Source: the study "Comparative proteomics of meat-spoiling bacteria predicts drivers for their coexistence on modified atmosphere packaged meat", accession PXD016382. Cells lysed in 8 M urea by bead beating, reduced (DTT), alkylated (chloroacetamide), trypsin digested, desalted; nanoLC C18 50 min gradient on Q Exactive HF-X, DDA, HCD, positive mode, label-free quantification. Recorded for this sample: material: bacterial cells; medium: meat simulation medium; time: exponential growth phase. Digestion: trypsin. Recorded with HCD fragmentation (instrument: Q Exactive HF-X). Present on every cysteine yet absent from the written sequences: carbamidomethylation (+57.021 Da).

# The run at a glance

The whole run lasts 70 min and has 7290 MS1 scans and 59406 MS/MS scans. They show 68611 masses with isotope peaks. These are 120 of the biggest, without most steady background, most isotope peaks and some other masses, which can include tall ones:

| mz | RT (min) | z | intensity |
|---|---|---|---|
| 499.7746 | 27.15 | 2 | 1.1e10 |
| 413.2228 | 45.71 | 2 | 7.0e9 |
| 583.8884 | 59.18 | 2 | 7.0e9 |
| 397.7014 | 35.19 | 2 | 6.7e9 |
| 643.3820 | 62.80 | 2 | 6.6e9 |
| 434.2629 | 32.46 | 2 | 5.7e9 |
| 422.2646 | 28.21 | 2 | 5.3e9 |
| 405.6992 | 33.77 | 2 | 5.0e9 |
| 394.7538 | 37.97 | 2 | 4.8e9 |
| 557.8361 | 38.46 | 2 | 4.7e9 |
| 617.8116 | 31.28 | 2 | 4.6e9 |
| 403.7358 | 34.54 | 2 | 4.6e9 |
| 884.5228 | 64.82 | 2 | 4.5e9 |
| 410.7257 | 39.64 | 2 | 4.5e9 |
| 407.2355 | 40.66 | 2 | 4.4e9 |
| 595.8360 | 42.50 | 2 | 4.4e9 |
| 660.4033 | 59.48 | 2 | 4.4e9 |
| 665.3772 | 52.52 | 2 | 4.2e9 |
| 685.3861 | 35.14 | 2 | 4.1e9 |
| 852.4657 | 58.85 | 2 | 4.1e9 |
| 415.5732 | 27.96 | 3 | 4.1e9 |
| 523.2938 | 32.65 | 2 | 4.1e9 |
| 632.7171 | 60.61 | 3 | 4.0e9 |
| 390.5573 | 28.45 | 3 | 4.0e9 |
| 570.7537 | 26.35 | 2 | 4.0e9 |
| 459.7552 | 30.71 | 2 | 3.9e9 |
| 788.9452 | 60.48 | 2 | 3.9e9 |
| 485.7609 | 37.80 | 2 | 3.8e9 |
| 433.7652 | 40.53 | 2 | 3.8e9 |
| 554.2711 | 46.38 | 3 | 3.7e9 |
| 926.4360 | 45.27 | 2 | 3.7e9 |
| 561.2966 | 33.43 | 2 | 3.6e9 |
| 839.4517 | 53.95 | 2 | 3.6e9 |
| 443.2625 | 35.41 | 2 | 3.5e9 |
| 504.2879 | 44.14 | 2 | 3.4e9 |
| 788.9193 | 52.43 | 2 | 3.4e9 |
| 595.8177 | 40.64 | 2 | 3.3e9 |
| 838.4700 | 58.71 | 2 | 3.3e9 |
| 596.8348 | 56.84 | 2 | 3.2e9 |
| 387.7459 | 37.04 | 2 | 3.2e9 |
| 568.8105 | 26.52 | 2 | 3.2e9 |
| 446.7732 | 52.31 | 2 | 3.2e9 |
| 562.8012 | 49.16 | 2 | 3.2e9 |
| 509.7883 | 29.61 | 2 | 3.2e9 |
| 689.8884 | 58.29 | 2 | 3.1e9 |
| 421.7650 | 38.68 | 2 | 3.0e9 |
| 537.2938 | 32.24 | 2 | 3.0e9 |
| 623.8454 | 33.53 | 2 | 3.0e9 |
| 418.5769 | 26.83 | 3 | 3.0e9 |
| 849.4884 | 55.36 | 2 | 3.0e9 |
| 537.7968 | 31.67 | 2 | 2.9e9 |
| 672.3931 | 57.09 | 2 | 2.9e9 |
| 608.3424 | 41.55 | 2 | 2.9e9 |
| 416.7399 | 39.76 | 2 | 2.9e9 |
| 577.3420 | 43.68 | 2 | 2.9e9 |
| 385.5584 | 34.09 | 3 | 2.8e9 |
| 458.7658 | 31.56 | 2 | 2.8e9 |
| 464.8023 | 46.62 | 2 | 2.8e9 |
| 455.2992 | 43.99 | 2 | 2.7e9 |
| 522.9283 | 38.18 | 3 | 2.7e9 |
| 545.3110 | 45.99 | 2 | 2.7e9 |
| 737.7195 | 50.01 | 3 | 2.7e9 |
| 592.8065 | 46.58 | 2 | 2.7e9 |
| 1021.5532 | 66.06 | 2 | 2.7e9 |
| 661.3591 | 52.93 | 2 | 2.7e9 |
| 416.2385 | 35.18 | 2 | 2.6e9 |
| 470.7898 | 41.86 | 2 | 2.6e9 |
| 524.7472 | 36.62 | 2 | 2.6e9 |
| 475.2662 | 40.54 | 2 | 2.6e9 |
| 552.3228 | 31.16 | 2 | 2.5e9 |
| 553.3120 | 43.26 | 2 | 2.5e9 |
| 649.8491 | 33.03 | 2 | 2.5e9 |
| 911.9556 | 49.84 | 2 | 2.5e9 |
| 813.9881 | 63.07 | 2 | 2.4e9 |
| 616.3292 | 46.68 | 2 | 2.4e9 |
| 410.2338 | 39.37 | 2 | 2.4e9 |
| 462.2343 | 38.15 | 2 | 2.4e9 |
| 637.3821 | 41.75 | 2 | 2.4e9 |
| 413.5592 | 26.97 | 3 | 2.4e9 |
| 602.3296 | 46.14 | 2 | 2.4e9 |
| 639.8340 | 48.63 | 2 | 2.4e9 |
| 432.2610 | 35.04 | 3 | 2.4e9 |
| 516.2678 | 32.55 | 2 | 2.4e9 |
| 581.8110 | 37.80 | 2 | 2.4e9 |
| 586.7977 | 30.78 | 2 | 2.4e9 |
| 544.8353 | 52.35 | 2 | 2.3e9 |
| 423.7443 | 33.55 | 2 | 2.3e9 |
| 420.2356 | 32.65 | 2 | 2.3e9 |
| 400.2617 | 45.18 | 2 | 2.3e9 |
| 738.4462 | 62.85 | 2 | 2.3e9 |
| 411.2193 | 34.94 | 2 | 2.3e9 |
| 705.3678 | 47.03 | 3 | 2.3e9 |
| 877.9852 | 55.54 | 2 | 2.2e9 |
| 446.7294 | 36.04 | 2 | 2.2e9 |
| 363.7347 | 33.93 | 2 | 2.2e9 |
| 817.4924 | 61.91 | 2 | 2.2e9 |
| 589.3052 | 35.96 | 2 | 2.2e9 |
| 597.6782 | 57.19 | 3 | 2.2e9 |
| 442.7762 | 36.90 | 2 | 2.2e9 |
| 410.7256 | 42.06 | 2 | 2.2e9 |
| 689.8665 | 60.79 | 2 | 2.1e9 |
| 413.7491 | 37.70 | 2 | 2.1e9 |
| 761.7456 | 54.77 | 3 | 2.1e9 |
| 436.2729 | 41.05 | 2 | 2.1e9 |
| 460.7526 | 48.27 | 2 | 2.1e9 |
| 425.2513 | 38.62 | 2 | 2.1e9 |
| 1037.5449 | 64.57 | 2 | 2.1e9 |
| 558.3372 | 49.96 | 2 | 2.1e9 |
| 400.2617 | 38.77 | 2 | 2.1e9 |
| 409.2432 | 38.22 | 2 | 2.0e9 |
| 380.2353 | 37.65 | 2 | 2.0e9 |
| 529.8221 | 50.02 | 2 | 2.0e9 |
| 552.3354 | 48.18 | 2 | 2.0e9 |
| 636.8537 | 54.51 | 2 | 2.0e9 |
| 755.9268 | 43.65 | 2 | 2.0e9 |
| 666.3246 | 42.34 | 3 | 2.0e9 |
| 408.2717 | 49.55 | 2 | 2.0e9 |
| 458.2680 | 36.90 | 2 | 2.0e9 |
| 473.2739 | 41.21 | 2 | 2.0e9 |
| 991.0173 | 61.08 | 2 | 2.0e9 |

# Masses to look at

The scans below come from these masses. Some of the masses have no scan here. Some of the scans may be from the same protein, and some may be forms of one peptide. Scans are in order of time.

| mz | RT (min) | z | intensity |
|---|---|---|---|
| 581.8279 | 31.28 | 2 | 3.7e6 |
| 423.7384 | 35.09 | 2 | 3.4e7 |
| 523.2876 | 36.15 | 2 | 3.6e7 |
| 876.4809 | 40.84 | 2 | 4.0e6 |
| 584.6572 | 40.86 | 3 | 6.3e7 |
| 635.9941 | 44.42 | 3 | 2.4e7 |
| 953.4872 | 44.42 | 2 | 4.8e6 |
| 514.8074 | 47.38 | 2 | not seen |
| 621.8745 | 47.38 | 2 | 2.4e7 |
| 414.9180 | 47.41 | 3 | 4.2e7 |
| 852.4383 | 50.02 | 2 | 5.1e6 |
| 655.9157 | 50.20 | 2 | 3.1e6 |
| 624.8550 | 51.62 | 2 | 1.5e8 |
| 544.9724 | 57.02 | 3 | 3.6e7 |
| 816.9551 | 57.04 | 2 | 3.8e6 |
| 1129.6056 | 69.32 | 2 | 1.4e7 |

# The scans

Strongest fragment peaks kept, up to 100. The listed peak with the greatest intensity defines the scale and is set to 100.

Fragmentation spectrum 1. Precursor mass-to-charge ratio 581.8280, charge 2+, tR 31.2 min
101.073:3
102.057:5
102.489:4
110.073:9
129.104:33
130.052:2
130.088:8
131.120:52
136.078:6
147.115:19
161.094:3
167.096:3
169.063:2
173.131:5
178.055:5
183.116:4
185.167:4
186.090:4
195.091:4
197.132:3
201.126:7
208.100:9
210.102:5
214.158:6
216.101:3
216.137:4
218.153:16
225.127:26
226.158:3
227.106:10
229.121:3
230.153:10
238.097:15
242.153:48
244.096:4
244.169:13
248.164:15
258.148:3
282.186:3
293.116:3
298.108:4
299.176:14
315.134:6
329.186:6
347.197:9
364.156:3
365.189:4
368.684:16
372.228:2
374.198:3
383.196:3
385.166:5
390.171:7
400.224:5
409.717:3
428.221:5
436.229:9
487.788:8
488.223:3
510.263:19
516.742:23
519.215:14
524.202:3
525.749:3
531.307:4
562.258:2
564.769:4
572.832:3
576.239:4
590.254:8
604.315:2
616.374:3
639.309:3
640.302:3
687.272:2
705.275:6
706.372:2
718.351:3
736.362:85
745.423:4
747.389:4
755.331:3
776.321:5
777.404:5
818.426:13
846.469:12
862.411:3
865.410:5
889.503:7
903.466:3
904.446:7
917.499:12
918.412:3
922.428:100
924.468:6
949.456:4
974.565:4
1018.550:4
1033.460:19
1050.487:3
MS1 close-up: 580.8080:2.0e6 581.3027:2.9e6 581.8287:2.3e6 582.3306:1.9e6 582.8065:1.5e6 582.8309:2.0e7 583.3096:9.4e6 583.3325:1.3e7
Annotation:
147.115 y_1 +K
616.374 y_5
745.423 y_6 +E
846.469 y_7 +T
974.565 y_8 +K
487.788 y_8++
531.307 y_9++ +S
903.466 b_8
129.104 y_1-H2O
130.088 y_1-NH3
299.176 b_3-H2O
400.224 b_4-H2O
161.094 a_2
101.073 Imm-Q
102.057 Imm-E
Best match: TSKTELDQLK
Estimated confidence: probable
Lower-ranked matches: n/a

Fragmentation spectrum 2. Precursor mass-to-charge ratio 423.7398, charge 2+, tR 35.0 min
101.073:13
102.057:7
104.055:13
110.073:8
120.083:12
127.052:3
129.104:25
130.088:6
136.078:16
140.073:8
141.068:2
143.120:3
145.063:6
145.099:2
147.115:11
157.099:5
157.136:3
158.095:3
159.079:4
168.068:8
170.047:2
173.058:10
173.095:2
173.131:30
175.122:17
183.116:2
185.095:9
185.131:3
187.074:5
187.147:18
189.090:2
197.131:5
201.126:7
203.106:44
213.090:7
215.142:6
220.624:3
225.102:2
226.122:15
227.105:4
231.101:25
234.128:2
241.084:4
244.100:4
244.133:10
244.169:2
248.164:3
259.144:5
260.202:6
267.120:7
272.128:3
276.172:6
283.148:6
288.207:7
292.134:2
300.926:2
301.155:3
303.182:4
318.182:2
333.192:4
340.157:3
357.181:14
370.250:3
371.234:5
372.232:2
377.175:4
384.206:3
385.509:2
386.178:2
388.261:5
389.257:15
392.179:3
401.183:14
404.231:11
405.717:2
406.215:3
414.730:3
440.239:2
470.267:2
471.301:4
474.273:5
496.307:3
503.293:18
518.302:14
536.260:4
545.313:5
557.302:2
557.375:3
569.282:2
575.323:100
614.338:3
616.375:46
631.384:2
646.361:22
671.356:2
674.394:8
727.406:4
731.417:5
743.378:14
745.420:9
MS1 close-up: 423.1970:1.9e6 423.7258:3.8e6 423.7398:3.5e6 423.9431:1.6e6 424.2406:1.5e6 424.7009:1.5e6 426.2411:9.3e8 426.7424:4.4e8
Relative to scan 1, this peptide measures about 316.18 Da lighter. Recurring here: scan 1's y_1, y_5 and y_6.
Annotation:
147.115 y_1 +K
260.202 y_2 +L
388.261 y_3 +Q
503.293 y_4 +D
616.375 y_5 +L
745.420 y_6 +E
231.101 b_2 +TE
129.104 y_1-H2O
130.088 y_1-NH3
370.250 y_3-H2O
371.234 y_3-NH3
727.406 y_6-H2O
213.090 b_2-H2O
203.106 a_2
414.730 precursor-H2O++
357.181 int LDQ
470.267 int LDQL
101.073 Imm-Q
102.057 Imm-E
Best match: TELDQLK
Estimated confidence: confident
Lower-ranked matches: n/a

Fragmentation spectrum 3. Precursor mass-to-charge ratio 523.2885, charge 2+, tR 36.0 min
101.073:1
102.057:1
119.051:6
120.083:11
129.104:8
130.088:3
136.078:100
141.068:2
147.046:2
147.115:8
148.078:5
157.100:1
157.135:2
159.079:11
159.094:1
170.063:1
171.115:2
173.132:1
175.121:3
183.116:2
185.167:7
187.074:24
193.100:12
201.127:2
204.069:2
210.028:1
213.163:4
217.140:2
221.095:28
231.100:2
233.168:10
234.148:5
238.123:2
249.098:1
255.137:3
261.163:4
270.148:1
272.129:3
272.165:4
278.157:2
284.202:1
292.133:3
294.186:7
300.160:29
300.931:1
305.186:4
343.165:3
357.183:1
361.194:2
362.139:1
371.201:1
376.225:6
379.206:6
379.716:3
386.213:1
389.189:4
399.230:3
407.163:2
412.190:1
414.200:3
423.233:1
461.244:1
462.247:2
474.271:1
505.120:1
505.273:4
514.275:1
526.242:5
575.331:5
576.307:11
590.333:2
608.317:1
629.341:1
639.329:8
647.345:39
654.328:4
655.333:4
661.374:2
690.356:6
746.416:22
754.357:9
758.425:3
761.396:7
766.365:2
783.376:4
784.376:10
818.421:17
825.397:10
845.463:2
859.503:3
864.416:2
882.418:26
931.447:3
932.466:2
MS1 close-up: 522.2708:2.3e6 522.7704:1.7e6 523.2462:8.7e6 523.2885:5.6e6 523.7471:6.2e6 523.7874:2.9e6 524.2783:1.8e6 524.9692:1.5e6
Annotation:
147.115 y_1 +K
234.148 y_2 +S
305.186 y_3 +A
376.225 y_4 +A
505.273 y_5 +E
576.307 y_6 +A
647.345 y_7 +A
746.416 y_8 +V
859.503 y_9 +L
187.074 b_2 +DA
300.160 b_3 +L
399.230 b_4 +V
129.104 y_1-H2O
130.088 y_1-NH3
629.341 y_7-H2O
159.079 a_2
272.165 a_3
272.129 int AAE
284.202 int ALV
343.165 int AAEA
102.057 Imm-E
Best match: DALVAAEAASK
Estimated confidence: confident
Lower-ranked matches: n/a

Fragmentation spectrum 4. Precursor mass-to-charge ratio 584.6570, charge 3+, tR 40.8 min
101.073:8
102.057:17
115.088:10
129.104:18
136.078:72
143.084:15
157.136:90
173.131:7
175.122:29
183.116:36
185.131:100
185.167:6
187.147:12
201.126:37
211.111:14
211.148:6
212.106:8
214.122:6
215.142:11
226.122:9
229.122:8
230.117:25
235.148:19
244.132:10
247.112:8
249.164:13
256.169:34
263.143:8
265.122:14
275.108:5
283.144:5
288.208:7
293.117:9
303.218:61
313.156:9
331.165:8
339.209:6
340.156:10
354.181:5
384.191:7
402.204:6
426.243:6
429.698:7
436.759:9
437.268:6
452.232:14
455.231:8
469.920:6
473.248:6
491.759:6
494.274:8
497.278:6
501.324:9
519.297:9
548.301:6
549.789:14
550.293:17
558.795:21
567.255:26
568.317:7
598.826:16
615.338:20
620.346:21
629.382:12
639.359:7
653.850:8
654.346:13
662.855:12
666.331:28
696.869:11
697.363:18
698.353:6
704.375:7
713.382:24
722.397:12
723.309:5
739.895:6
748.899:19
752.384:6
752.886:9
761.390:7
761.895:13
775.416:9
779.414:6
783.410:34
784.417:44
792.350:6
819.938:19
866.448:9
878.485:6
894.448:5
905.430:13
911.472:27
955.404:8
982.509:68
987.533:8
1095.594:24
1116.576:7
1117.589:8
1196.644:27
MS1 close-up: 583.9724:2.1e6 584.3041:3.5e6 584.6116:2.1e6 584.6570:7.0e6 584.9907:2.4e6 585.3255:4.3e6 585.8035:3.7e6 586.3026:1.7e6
Annotation:
175.122 y_1 +R
303.218 y_2 +K
519.297 y_4 +TD
620.346 y_5 +T
783.410 y_6 +Y
911.472 y_7 +Q
982.509 y_8 +A
491.759 y_8++
1095.594 y_9 +I
548.301 y_9++
1196.644 y_10 +T
598.826 y_10++
662.855 y_11++ +Q
713.382 y_12++ +T
748.899 y_13++ +A
784.417 y_14++ +A
819.938 y_15++ +A
185.131 b_2 +LA
256.169 b_3 +A
894.448 y_7-NH3
653.850 y_11-H2O++
654.346 y_11-NH3++
704.375 y_12-H2O++
739.895 y_13-H2O++
775.416 y_14-H2O++
639.359 b_7-H2O
157.136 a_2
115.088 int AA-CO
143.084 int AA
187.147 int TI-CO
212.106 int TQ-H2O
214.122 int AAA
215.142 int TI
230.117 int TQ
244.132 int DK
247.112 int YT-H2O
265.122 int YT
313.156 int TQT-H2O
331.165 int TQT
402.204 int ATQT
101.073 Imm-Q
136.078 Imm-Y
Best match: LAAATQTIAQYTTDKR
Estimated confidence: confident
Lower-ranked matches: n/a
Looks chimeric with: EVEYIEDDKQNVIR, charge 3, m/z 583.97; its peaks: b_2 229.122, y_2 288.208, y_4 501.324, y_5 629.382, y_8 987.533, y_9 1116.576

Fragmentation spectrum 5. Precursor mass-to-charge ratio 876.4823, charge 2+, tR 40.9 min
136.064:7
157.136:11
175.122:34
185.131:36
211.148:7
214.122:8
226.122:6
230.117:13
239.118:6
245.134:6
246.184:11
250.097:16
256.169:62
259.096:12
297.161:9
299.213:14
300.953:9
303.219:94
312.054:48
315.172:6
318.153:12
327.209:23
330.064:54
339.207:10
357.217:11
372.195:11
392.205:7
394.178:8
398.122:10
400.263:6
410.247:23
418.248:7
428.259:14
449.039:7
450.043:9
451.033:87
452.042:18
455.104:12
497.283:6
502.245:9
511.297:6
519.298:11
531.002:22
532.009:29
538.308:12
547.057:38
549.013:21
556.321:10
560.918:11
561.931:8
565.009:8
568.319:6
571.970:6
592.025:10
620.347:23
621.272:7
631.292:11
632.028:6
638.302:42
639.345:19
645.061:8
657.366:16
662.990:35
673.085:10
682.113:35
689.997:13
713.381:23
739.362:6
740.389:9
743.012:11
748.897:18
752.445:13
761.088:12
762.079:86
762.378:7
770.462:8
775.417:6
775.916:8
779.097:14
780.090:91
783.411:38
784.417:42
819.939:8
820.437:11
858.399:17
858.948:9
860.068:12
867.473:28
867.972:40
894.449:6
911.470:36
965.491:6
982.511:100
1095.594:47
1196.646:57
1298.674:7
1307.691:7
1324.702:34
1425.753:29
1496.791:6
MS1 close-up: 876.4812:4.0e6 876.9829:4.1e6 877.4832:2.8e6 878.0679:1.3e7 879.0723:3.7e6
Same neutral mass as scan 4, at another charge and at about the same time. The peaks in common include scan 4's y_7, y_8, y_9, y_10, y_12++, y_13++, y_14++ and y_15++.
Annotation:
175.122 y_1 +R
303.219 y_2 +K
418.248 y_3 +D
519.298 y_4 +T
620.347 y_5 +T
783.411 y_6 +Y
911.470 y_7 +Q
982.511 y_8 +A
1095.594 y_9 +I
1196.646 y_10 +T
1324.702 y_11 +Q
1425.753 y_12 +T
713.381 y_12++
1496.791 y_13 +A
748.897 y_13++
784.417 y_14++ +A
819.939 y_15++ +A
185.131 b_2 +LA
256.169 b_3 +A
327.209 b_4 +A
428.259 b_5 +T
556.321 b_6 +Q
657.366 b_7 +T
894.449 y_7-NH3
965.491 y_8-NH3
740.389 y_13-NH3++
775.417 y_14-H2O++
410.247 b_5-H2O
538.308 b_6-H2O
752.445 b_8-H2O
157.136 a_2
299.213 a_4
400.263 a_5
867.473 precursor-H2O++
867.972 precursor-NH3++
214.122 int AAA
230.117 int TQ
315.172 int AAAT
372.195 int AATQ
775.916 y_14-H2O++ isotope
820.437 y_15++ isotope
Best match: LAAATQTIAQYTTDKR
Estimated confidence: confident
Lower-ranked matches: n/a

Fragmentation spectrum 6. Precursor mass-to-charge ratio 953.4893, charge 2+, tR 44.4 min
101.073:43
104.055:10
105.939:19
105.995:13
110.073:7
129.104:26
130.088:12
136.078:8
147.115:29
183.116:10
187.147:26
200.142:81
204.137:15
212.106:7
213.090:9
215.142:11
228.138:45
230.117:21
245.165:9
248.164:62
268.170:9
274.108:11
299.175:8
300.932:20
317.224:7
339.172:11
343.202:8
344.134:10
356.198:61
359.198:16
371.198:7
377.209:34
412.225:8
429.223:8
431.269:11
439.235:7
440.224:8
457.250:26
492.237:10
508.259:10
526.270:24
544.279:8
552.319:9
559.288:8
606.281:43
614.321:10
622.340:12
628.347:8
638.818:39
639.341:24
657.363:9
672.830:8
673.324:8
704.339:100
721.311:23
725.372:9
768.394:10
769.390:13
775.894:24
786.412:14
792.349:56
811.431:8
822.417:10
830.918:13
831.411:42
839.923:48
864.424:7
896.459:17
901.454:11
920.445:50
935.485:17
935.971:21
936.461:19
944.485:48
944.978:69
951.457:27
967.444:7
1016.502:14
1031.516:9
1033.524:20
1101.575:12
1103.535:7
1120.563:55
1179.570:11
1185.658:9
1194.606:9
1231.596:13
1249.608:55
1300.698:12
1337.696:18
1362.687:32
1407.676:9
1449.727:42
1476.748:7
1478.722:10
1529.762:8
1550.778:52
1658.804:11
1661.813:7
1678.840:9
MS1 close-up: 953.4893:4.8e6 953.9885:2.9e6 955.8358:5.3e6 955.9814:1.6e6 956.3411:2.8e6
Annotation:
147.115 y_1 +K
248.164 y_2 +T
377.209 y_3 +E
492.237 y_4 +D
606.281 y_5 +N
721.311 y_6 +D
792.349 y_7 +A
920.445 y_8 +K
1033.524 y_9 +L
1120.563 y_10 +S
1249.608 y_11 +E
1362.687 y_12 +L
1449.727 y_13 +S
725.372 y_13++
1550.778 y_14 +T
775.894 y_14++
1678.840 y_15 +Q
839.923 y_15++
896.459 y_16++ +L
228.138 b_2 +NL
356.198 b_3 +Q
457.250 b_4 +T
544.279 b_5 +S
657.363 b_6 +L
786.412 b_7 +E
1185.658 b_11
1300.698 b_12 +D
1529.762 b_14 +ND
1658.804 b_15 +E
129.104 y_1-H2O
130.088 y_1-NH3
359.198 y_3-H2O
1016.502 y_9-NH3
508.259 y_9-H2O++
1103.535 y_10-NH3
1231.596 y_11-H2O
1661.813 y_15-NH3
830.918 y_15-H2O++
831.411 y_15-NH3++
339.172 b_3-NH3
439.235 b_4-H2O
440.224 b_4-NH3
526.270 b_5-H2O
768.394 b_7-H2O
769.390 b_7-NH3
200.142 a_2
944.485 precursor-H2O++
944.978 precursor-NH3++
212.106 int QT-H2O
230.117 int QT
343.202 int LQT
101.073 Imm-Q
Best match: NLQTSLESLKADNDETK
Estimated confidence: confident
Lower-ranked matches: n/a

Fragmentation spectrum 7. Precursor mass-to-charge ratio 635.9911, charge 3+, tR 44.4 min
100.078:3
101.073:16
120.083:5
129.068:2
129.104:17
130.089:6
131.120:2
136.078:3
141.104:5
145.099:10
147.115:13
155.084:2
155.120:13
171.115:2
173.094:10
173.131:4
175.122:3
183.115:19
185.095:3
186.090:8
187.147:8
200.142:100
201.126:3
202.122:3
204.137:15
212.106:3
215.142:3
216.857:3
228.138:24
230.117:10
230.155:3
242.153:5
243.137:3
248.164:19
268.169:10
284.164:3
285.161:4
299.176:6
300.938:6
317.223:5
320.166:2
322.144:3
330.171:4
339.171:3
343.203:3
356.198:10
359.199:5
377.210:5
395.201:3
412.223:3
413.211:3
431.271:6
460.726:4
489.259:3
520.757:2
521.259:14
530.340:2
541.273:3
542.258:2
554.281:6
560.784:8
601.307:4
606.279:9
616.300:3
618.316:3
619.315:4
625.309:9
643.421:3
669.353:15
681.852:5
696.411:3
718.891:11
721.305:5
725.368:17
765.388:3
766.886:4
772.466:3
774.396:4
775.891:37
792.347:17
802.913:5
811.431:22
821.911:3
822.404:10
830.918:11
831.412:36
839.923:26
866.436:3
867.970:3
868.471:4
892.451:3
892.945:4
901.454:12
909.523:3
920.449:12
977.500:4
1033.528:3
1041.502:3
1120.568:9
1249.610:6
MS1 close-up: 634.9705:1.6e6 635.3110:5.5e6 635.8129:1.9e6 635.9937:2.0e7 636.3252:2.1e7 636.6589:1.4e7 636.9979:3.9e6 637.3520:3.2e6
Same neutral mass as scan 6, in a different charge state and at about the same time. Recurring here: scan 6's y_7, y_8, y_9, y_10, y_11, y_13++, y_14++ and y_15++.
Annotation:
147.115 y_1 +K
248.164 y_2 +T
377.210 y_3 +E
606.279 y_5 +ND
721.305 y_6 +D
792.347 y_7 +A
920.449 y_8 +K
460.726 y_8++
1033.528 y_9 +L
1120.568 y_10 +S
560.784 y_10++
1249.610 y_11 +E
625.309 y_11++
681.852 y_12++ +L
725.368 y_13++ +S
775.891 y_14++ +T
839.923 y_15++ +Q
228.138 b_2 +NL
356.198 b_3 +Q
765.388 b_14++
129.104 y_1-H2O
130.089 y_1-NH3
230.155 y_2-H2O
359.199 y_3-H2O
616.300 y_11-H2O++
766.886 y_14-H2O++
830.918 y_15-H2O++
831.412 y_15-NH3++
339.171 b_3-NH3
200.142 a_2
173.131 int SL-CO
183.115 int SL-H2O
201.126 int SL
202.122 int QT-CO
212.106 int QT-H2O
215.142 int LE-CO
230.117 int QT
242.153 int LQ
243.137 int LE
330.171 int SLE
101.073 Imm-Q
Best match: NLQTSLESLKADNDETK
Estimated confidence: probable
Lower-ranked matches: n/a
Looks chimeric with: ATIGQVGNEQHELVNIGK, charge 3, m/z 636.35; its peaks: b_2 173.094, y_2 204.137, y_3 317.223, b_4 343.203, y_4 431.271, y_5 530.340, y_6 643.421, y_7 772.466, y_8 909.523

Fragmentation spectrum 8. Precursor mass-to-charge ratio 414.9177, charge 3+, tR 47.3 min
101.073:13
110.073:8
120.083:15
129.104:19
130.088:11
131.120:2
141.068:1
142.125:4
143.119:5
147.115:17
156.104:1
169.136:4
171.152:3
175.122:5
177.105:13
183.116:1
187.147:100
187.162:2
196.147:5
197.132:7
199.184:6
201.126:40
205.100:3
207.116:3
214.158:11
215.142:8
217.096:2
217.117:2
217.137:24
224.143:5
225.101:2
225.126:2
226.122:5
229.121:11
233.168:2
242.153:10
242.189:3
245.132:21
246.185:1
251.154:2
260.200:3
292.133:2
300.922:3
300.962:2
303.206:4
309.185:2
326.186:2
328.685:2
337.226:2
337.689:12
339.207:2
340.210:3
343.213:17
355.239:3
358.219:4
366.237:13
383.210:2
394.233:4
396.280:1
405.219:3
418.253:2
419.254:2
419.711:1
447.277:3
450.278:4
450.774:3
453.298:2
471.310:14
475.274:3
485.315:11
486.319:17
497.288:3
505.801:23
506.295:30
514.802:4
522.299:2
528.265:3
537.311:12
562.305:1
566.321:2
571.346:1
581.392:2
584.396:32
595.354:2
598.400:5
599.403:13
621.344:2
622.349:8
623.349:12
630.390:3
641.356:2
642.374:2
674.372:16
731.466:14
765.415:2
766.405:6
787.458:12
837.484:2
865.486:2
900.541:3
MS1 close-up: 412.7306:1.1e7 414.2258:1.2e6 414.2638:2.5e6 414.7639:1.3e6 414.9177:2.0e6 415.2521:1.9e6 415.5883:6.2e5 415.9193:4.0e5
Annotation:
147.115 y_1 +K
246.185 y_2 +V
303.206 y_3 +G
450.278 y_4 +F
537.311 y_5 +S
674.372 y_6 +H
337.689 y_6++
787.458 y_7 +I
394.233 y_7++
900.541 y_8 +L
450.774 y_8++
514.802 y_9++ +Q
571.346 y_10++ +I
215.142 b_2 +TI
129.104 y_1-H2O
130.088 y_1-NH3
328.685 y_6-H2O++
505.801 y_9-H2O++
506.295 y_9-NH3++
197.132 b_2-H2O
187.147 a_2
292.133 int SFG
355.239 int IQL
101.073 Imm-Q
110.073 Imm-H
120.083 Imm-F
Best match: TIQLIHSFGVK
Estimated confidence: confident
Lower-ranked matches: n/a

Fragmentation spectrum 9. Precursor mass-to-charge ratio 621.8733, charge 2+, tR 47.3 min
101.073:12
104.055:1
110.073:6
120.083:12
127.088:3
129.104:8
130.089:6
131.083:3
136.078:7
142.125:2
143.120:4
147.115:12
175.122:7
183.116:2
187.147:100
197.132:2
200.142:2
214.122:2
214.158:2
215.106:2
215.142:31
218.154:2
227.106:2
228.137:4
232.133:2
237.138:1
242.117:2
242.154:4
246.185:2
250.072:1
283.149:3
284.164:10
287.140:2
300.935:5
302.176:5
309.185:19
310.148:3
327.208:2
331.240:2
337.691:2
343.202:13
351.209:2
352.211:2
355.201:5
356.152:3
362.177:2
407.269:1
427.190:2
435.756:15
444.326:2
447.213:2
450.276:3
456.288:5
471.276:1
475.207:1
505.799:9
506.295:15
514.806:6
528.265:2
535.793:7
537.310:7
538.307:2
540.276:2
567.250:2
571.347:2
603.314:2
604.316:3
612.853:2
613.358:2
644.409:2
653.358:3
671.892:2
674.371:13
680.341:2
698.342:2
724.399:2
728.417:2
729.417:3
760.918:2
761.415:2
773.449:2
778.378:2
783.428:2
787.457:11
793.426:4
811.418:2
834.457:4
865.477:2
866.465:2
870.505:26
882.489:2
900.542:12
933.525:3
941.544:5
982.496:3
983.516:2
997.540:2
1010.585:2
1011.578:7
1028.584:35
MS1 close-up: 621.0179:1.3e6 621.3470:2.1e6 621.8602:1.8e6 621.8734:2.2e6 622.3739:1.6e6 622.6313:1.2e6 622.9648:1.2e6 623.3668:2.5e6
The same neutral mass as scan 8, at another charge and at about the same time. Recurring here: that scan's y_4, y_5, y_6, y_6++, y_7, y_8, y_9++ and y_10++.
Annotation:
147.115 y_1 +K
246.185 y_2 +V
450.276 y_4 +FG
537.310 y_5 +S
674.371 y_6 +H
337.691 y_6++
787.457 y_7 +I
900.542 y_8 +L
514.806 y_9++ +Q
571.347 y_10++ +I
215.142 b_2 +TI
343.202 b_3 +Q
456.288 b_4 +L
129.104 y_1-H2O
130.089 y_1-NH3
1010.585 y_9-H2O
1011.578 y_9-NH3
505.799 y_9-H2O++
506.295 y_9-NH3++
197.132 b_2-H2O
187.147 a_2
613.358 precursor-NH3++
214.158 int IQ-CO
242.154 int IQ
101.073 Imm-Q
110.073 Imm-H
120.083 Imm-F
Best match: TIQLIHSFGVK
Estimated confidence: confident
Lower-ranked matches: n/a

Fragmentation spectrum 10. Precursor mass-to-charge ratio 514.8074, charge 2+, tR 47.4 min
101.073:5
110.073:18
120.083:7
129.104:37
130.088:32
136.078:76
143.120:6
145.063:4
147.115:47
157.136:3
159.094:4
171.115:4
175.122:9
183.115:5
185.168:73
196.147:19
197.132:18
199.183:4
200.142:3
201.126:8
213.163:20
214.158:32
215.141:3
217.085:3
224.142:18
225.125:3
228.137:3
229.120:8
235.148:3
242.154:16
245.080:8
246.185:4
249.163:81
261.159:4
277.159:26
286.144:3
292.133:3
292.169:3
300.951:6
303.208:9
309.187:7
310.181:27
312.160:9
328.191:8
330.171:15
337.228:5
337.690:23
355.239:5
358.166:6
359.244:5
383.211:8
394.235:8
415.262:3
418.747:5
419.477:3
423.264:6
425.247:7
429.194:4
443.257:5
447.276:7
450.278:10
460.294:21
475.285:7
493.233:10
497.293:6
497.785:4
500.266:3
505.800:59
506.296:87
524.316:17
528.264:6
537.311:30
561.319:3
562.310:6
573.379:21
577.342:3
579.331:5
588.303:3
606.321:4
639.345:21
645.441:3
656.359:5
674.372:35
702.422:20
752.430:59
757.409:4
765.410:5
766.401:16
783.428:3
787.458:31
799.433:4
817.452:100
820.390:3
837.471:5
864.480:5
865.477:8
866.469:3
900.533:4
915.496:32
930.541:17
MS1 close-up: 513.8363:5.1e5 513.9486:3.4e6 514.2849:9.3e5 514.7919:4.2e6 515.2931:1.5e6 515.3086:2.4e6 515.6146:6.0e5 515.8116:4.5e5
Against scan 8, the neutral mass is about 214.13 Da lighter. The peaks in common include scan 8's y_2, y_3, y_4, y_5, y_6, y_6++, y_7 and y_7++.
Annotation:
147.115 y_1 +K
246.185 y_2 +V
303.208 y_3 +G
450.278 y_4 +F
537.311 y_5 +S
674.372 y_6 +H
337.690 y_6++
787.458 y_7 +I
394.235 y_7++
242.154 b_2 +QL
355.239 b_3 +I
579.331 b_5 +HS
783.428 b_7 +FG
129.104 y_1-H2O
130.088 y_1-NH3
656.359 y_6-H2O
224.142 b_2-H2O
225.125 b_2-NH3
337.228 b_3-H2O
561.319 b_5-H2O
562.310 b_5-NH3
765.410 b_7-H2O
766.401 b_7-NH3
383.211 b_7-H2O++
864.480 b_8-H2O
865.477 b_8-NH3
101.073 a_1
214.158 a_2
505.800 precursor-H2O++
506.296 precursor-NH3++
292.133 int SFG
429.194 int HSFG
110.073 Imm-H
120.083 Imm-F
Best match: QLIHSFGVK
Estimated confidence: confident
Lower-ranked matches: n/a

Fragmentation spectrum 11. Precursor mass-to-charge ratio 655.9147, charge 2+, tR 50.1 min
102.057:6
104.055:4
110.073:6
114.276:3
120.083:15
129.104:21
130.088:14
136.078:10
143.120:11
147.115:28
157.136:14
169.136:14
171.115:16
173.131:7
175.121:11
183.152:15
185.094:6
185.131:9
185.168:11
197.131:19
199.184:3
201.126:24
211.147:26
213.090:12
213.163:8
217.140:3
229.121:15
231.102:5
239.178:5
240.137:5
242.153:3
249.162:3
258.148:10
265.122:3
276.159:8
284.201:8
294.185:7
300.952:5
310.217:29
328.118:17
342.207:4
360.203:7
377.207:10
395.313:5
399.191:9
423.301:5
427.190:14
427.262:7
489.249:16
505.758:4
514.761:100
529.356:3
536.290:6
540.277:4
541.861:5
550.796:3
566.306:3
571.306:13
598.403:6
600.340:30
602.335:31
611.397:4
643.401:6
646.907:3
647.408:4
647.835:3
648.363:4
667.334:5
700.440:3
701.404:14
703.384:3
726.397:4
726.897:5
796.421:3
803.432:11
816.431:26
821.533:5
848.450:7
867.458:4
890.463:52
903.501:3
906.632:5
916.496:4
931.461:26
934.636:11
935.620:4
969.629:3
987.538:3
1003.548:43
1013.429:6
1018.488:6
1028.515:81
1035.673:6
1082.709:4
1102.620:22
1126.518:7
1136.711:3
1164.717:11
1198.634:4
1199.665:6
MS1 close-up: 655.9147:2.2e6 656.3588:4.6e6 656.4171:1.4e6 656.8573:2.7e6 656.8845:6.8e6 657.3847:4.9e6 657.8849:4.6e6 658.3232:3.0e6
Annotation:
147.115 y_1 +K
276.159 y_2 +E
377.207 y_3 +T
700.440 y_6 +PII
969.629 y_8 +LR
1082.709 y_9 +I
541.861 y_9++
598.403 y_10++ +I
229.121 b_2 +DI
342.207 b_3 +I
611.397 b_5 +LR
821.533 b_7 +PI
1035.673 b_9 +IT
1164.717 b_10 +E
129.104 y_1-H2O
130.088 y_1-NH3
258.148 y_2-H2O
201.126 a_2
646.907 precursor-H2O++
647.408 precursor-NH3++
102.057 Imm-E
Best match: DIILRPIITEK
Estimated confidence: probable
Lower-ranked matches: n/a
Looks chimeric with: LGLPDDVIENAR, charge 2, m/z 656.36; its peaks: b_2 171.115, y_1 175.121, b_3 284.201, y_3 360.203, y_4 489.249, y_5 602.335, y_6 701.404, y_7 816.431, y_8 931.461, y_9 1028.515

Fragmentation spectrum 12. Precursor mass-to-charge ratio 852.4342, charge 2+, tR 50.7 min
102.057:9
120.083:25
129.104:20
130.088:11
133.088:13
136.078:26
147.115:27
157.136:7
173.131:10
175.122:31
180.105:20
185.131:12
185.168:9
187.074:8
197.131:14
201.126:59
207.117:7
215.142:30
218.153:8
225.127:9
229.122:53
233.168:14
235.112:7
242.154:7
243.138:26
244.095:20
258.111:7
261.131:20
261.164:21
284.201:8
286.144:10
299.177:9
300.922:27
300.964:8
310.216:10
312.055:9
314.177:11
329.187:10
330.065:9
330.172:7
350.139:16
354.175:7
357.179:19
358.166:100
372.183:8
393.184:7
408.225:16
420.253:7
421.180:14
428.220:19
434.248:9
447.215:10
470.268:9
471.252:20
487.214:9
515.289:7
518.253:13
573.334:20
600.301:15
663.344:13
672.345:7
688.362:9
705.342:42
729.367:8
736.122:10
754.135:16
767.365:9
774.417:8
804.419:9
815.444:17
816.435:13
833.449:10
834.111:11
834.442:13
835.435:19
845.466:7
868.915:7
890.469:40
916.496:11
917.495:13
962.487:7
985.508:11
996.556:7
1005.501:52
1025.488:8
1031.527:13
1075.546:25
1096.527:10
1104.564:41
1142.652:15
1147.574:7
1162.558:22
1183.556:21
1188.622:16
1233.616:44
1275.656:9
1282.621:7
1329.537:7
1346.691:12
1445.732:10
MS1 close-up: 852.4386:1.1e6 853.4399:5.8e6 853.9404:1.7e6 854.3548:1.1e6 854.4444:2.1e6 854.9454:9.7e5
Annotation:
147.115 y_1 +K
218.153 y_2 +A
420.253 y_4 +TT
663.344 y_6 +NE
833.449 y_8 +GI
890.469 y_9 +G
1005.501 y_10 +D
1104.564 y_11 +V
1233.616 y_12 +E
1346.691 y_13 +I
229.122 b_2 +DI
358.166 b_3 +E
471.252 b_4 +I
600.301 b_5 +E
129.104 y_1-H2O
130.088 y_1-NH3
815.444 y_8-H2O
408.225 y_8-H2O++
729.367 y_14-H2O++
201.126 a_2
330.172 a_3
357.179 int INE
372.183 int EIE
102.057 Imm-E
Best match: DIEIEVDGGINETTAK
Estimated confidence: confident
Lower-ranked matches: n/a

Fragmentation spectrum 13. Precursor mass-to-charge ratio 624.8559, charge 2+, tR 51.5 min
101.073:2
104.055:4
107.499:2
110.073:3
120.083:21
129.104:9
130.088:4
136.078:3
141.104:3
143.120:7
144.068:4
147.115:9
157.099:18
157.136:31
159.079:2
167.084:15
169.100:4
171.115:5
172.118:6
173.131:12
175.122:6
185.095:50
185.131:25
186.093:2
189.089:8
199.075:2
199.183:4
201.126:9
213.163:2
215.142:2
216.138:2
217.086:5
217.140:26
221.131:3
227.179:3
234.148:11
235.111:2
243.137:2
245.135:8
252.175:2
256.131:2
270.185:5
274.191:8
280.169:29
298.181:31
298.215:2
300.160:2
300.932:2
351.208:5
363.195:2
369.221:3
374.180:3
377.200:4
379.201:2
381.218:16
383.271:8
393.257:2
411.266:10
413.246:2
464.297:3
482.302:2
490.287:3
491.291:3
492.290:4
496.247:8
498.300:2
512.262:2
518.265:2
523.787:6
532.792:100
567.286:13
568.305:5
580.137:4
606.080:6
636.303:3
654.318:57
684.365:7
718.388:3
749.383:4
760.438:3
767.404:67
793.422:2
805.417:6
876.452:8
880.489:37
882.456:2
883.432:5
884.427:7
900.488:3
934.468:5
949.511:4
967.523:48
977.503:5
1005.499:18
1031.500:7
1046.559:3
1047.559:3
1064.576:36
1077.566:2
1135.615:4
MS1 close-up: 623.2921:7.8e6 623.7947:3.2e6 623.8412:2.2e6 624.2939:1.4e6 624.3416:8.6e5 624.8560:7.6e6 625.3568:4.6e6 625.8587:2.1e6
Annotation:
147.115 y_1 +K
234.148 y_2 +S
381.218 y_3 +F
496.247 y_4 +D
567.286 y_5 +A
654.318 y_6 +S
767.404 y_7 +L
880.489 y_8 +I
967.523 y_9 +S
1064.576 y_10 +P
532.792 y_10++
1135.615 y_11 +A
568.305 y_11++
185.131 b_2 +IA
369.221 b_4 +PS
482.302 b_5 +I
129.104 y_1-H2O
130.088 y_1-NH3
216.138 y_2-H2O
636.303 y_6-H2O
949.511 y_9-H2O
1046.559 y_10-H2O
1047.559 y_10-NH3
523.787 y_10-H2O++
351.208 b_4-H2O
464.297 b_5-H2O
157.136 a_2
141.104 int AP-CO
157.099 int PS-CO
159.079 int SA
167.084 int PS-H2O
169.100 int AP
173.131 int SI-CO
185.095 int PS
199.183 int IL-CO
201.126 int SI
227.179 int IL
235.111 int FS
256.131 int APS
280.169 int PSI-H2O
298.181 int PSI
411.266 int PSIL
498.300 int PSILS
120.083 Imm-F
Best match: IAPSILSADFSK
Estimated confidence: confident
Lower-ranked matches: n/a

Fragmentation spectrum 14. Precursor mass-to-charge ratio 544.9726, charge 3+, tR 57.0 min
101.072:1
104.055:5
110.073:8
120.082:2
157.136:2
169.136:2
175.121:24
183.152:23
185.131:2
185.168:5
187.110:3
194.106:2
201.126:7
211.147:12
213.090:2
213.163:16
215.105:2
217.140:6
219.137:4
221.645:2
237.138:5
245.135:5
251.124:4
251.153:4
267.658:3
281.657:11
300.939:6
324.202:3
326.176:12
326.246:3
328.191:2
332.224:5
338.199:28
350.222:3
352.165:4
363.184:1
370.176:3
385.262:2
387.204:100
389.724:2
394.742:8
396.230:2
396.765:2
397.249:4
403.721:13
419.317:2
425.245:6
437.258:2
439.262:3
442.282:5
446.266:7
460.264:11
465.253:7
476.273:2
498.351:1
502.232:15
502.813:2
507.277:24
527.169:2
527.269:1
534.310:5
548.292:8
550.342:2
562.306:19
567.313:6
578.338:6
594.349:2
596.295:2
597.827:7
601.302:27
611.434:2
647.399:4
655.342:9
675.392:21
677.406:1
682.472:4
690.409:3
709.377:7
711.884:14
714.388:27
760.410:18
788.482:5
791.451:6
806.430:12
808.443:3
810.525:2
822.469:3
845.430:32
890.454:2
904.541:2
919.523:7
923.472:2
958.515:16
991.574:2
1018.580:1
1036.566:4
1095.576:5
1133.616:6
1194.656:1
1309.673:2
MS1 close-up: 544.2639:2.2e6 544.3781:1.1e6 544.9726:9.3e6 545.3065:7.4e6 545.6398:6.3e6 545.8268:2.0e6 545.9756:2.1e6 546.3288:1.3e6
Annotation:
175.121 y_1 +R
387.204 y_3 +PD
194.106 y_3++
502.232 y_4 +D
601.302 y_5 +V
714.388 y_6 +I
845.430 y_7 +M
958.515 y_8 +L
1095.576 y_9 +H
548.292 y_9++
1194.656 y_10 +V
597.827 y_10++
1309.673 y_11 +D
655.342 y_11++
711.884 y_12++ +L
760.410 y_13++ +P
507.277 y_13+++
211.147 b_2 +LP
439.262 b_4 +LD
675.392 b_6 +VH
338.199 b_6++
788.482 b_7 +L
394.742 b_7++
919.523 b_8 +M
460.264 b_8++
370.176 y_3-NH3
183.152 a_2
647.399 a_6
185.168 int IV-CO
187.110 int DV-CO
213.090 int DP
213.163 int IV
215.105 int DV
217.140 int LM-CO
237.138 int VH
245.135 int LM
251.153 int HL
326.176 int PLD
328.191 int LDV
350.222 int VHL
352.165 int DVH
425.245 int PLDV
465.253 int LDVH
562.306 int PLDVH
104.055 Imm-M
110.073 Imm-H
Best match: LPLDVHLMIVDPDR
Estimated confidence: confident
Lower-ranked matches: n/a

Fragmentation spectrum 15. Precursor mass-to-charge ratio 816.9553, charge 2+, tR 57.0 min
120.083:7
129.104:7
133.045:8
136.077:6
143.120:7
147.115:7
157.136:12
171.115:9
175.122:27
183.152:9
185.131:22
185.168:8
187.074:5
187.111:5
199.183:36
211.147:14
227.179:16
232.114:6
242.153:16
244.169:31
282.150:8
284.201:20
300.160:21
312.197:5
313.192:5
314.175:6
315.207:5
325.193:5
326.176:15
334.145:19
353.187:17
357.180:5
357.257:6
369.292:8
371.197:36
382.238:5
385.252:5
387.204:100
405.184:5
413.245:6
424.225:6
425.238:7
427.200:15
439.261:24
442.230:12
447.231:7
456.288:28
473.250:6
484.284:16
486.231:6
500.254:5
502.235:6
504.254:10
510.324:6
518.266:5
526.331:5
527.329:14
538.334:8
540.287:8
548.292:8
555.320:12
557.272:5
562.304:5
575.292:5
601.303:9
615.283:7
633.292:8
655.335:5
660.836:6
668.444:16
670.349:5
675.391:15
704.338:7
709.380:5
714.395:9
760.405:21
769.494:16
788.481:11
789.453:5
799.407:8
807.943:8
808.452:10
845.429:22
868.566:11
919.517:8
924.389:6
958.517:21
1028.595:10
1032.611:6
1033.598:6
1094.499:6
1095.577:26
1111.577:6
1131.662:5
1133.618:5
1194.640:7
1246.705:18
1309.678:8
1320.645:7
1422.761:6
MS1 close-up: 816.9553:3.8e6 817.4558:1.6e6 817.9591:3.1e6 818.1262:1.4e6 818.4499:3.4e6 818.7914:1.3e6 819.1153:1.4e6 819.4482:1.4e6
Same neutral mass as scan 14, in a different charge state and at about the same time. Recurring here: scan 14's y_7, y_8, y_9, y_9++, y_10, y_11, y_11++ and y_13++.
Annotation:
175.122 y_1 +R
387.204 y_3 +PD
502.235 y_4 +D
601.303 y_5 +V
714.395 y_6 +I
845.429 y_7 +M
958.517 y_8 +L
1095.577 y_9 +H
548.292 y_9++
1194.640 y_10 +V
1309.678 y_11 +D
655.335 y_11++
1422.761 y_12 +L
760.405 y_13++ +P
211.147 b_2 +LP
439.261 b_4 +LD
538.334 b_5 +V
675.391 b_6 +H
788.481 b_7 +L
919.517 b_8 +M
1032.611 b_9 +I
1131.662 b_10 +V
1246.705 b_11 +D
183.152 a_2
807.943 precursor-H2O++
326.176 int PLD
562.304 int PLDVH
808.452 precursor-H2O++ isotope
Best match: LPLDVHLMIVDPDR
Estimated confidence: confident
Lower-ranked matches: n/a

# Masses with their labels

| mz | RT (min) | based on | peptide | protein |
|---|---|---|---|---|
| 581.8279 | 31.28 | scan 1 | TSKTELDQLK | Uncharacterized protein (A0A1D2LPM0) |
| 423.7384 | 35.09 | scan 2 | TELDQLK | Uncharacterized protein (A0A1D2LPM0) |
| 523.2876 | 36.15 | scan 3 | DALVAAEAASK | Uncharacterized protein (A0A1D2LPM0) |
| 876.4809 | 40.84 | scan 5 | LAAATQTIAQYTTDKR | Uncharacterized protein (A0A1D2LPM0) |
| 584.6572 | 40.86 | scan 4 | LAAATQTIAQYTTDKR | Uncharacterized protein (A0A1D2LPM0) |
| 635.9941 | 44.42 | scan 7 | NLQTSLESLKADNDETK | Uncharacterized protein (A0A1D2LPM0) |
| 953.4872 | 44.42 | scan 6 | NLQTSLESLKADNDETK | Uncharacterized protein (A0A1D2LPM0) |
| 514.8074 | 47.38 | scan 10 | QLIHSFGVK | rpe |
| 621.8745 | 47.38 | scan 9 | TIQLIHSFGVK | rpe |
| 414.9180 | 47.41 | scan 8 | TIQLIHSFGVK | rpe |
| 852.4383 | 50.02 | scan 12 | DIEIEVDGGINETTAK | rpe |
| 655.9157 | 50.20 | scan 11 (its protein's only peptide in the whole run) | DIILRPIITEK | rplW (rests on one peptide) |
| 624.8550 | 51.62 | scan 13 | IAPSILSADFSK | rpe |
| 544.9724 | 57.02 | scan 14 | LPLDVHLMIVDPDR | rpe |
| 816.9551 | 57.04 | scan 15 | LPLDVHLMIVDPDR | rpe |
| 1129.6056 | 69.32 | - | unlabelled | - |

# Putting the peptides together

- Scans 1, 2, 3, 4, 5, 6 and 7: 5 peptides of Uncharacterized protein (BTBSAS_90058, A0A1D2LPM0). These scans cover residues 66-86 and 163-195 of its 220 residues.
- Scans 8, 9, 10, 12, 13, 14 and 15: 5 peptides of Ribulose-phosphate 3-epimerase (rpe, A0A1D2LDR8). These scans cover residues 4-15, 60-73, 99-109 and 168-183 of its 217 residues.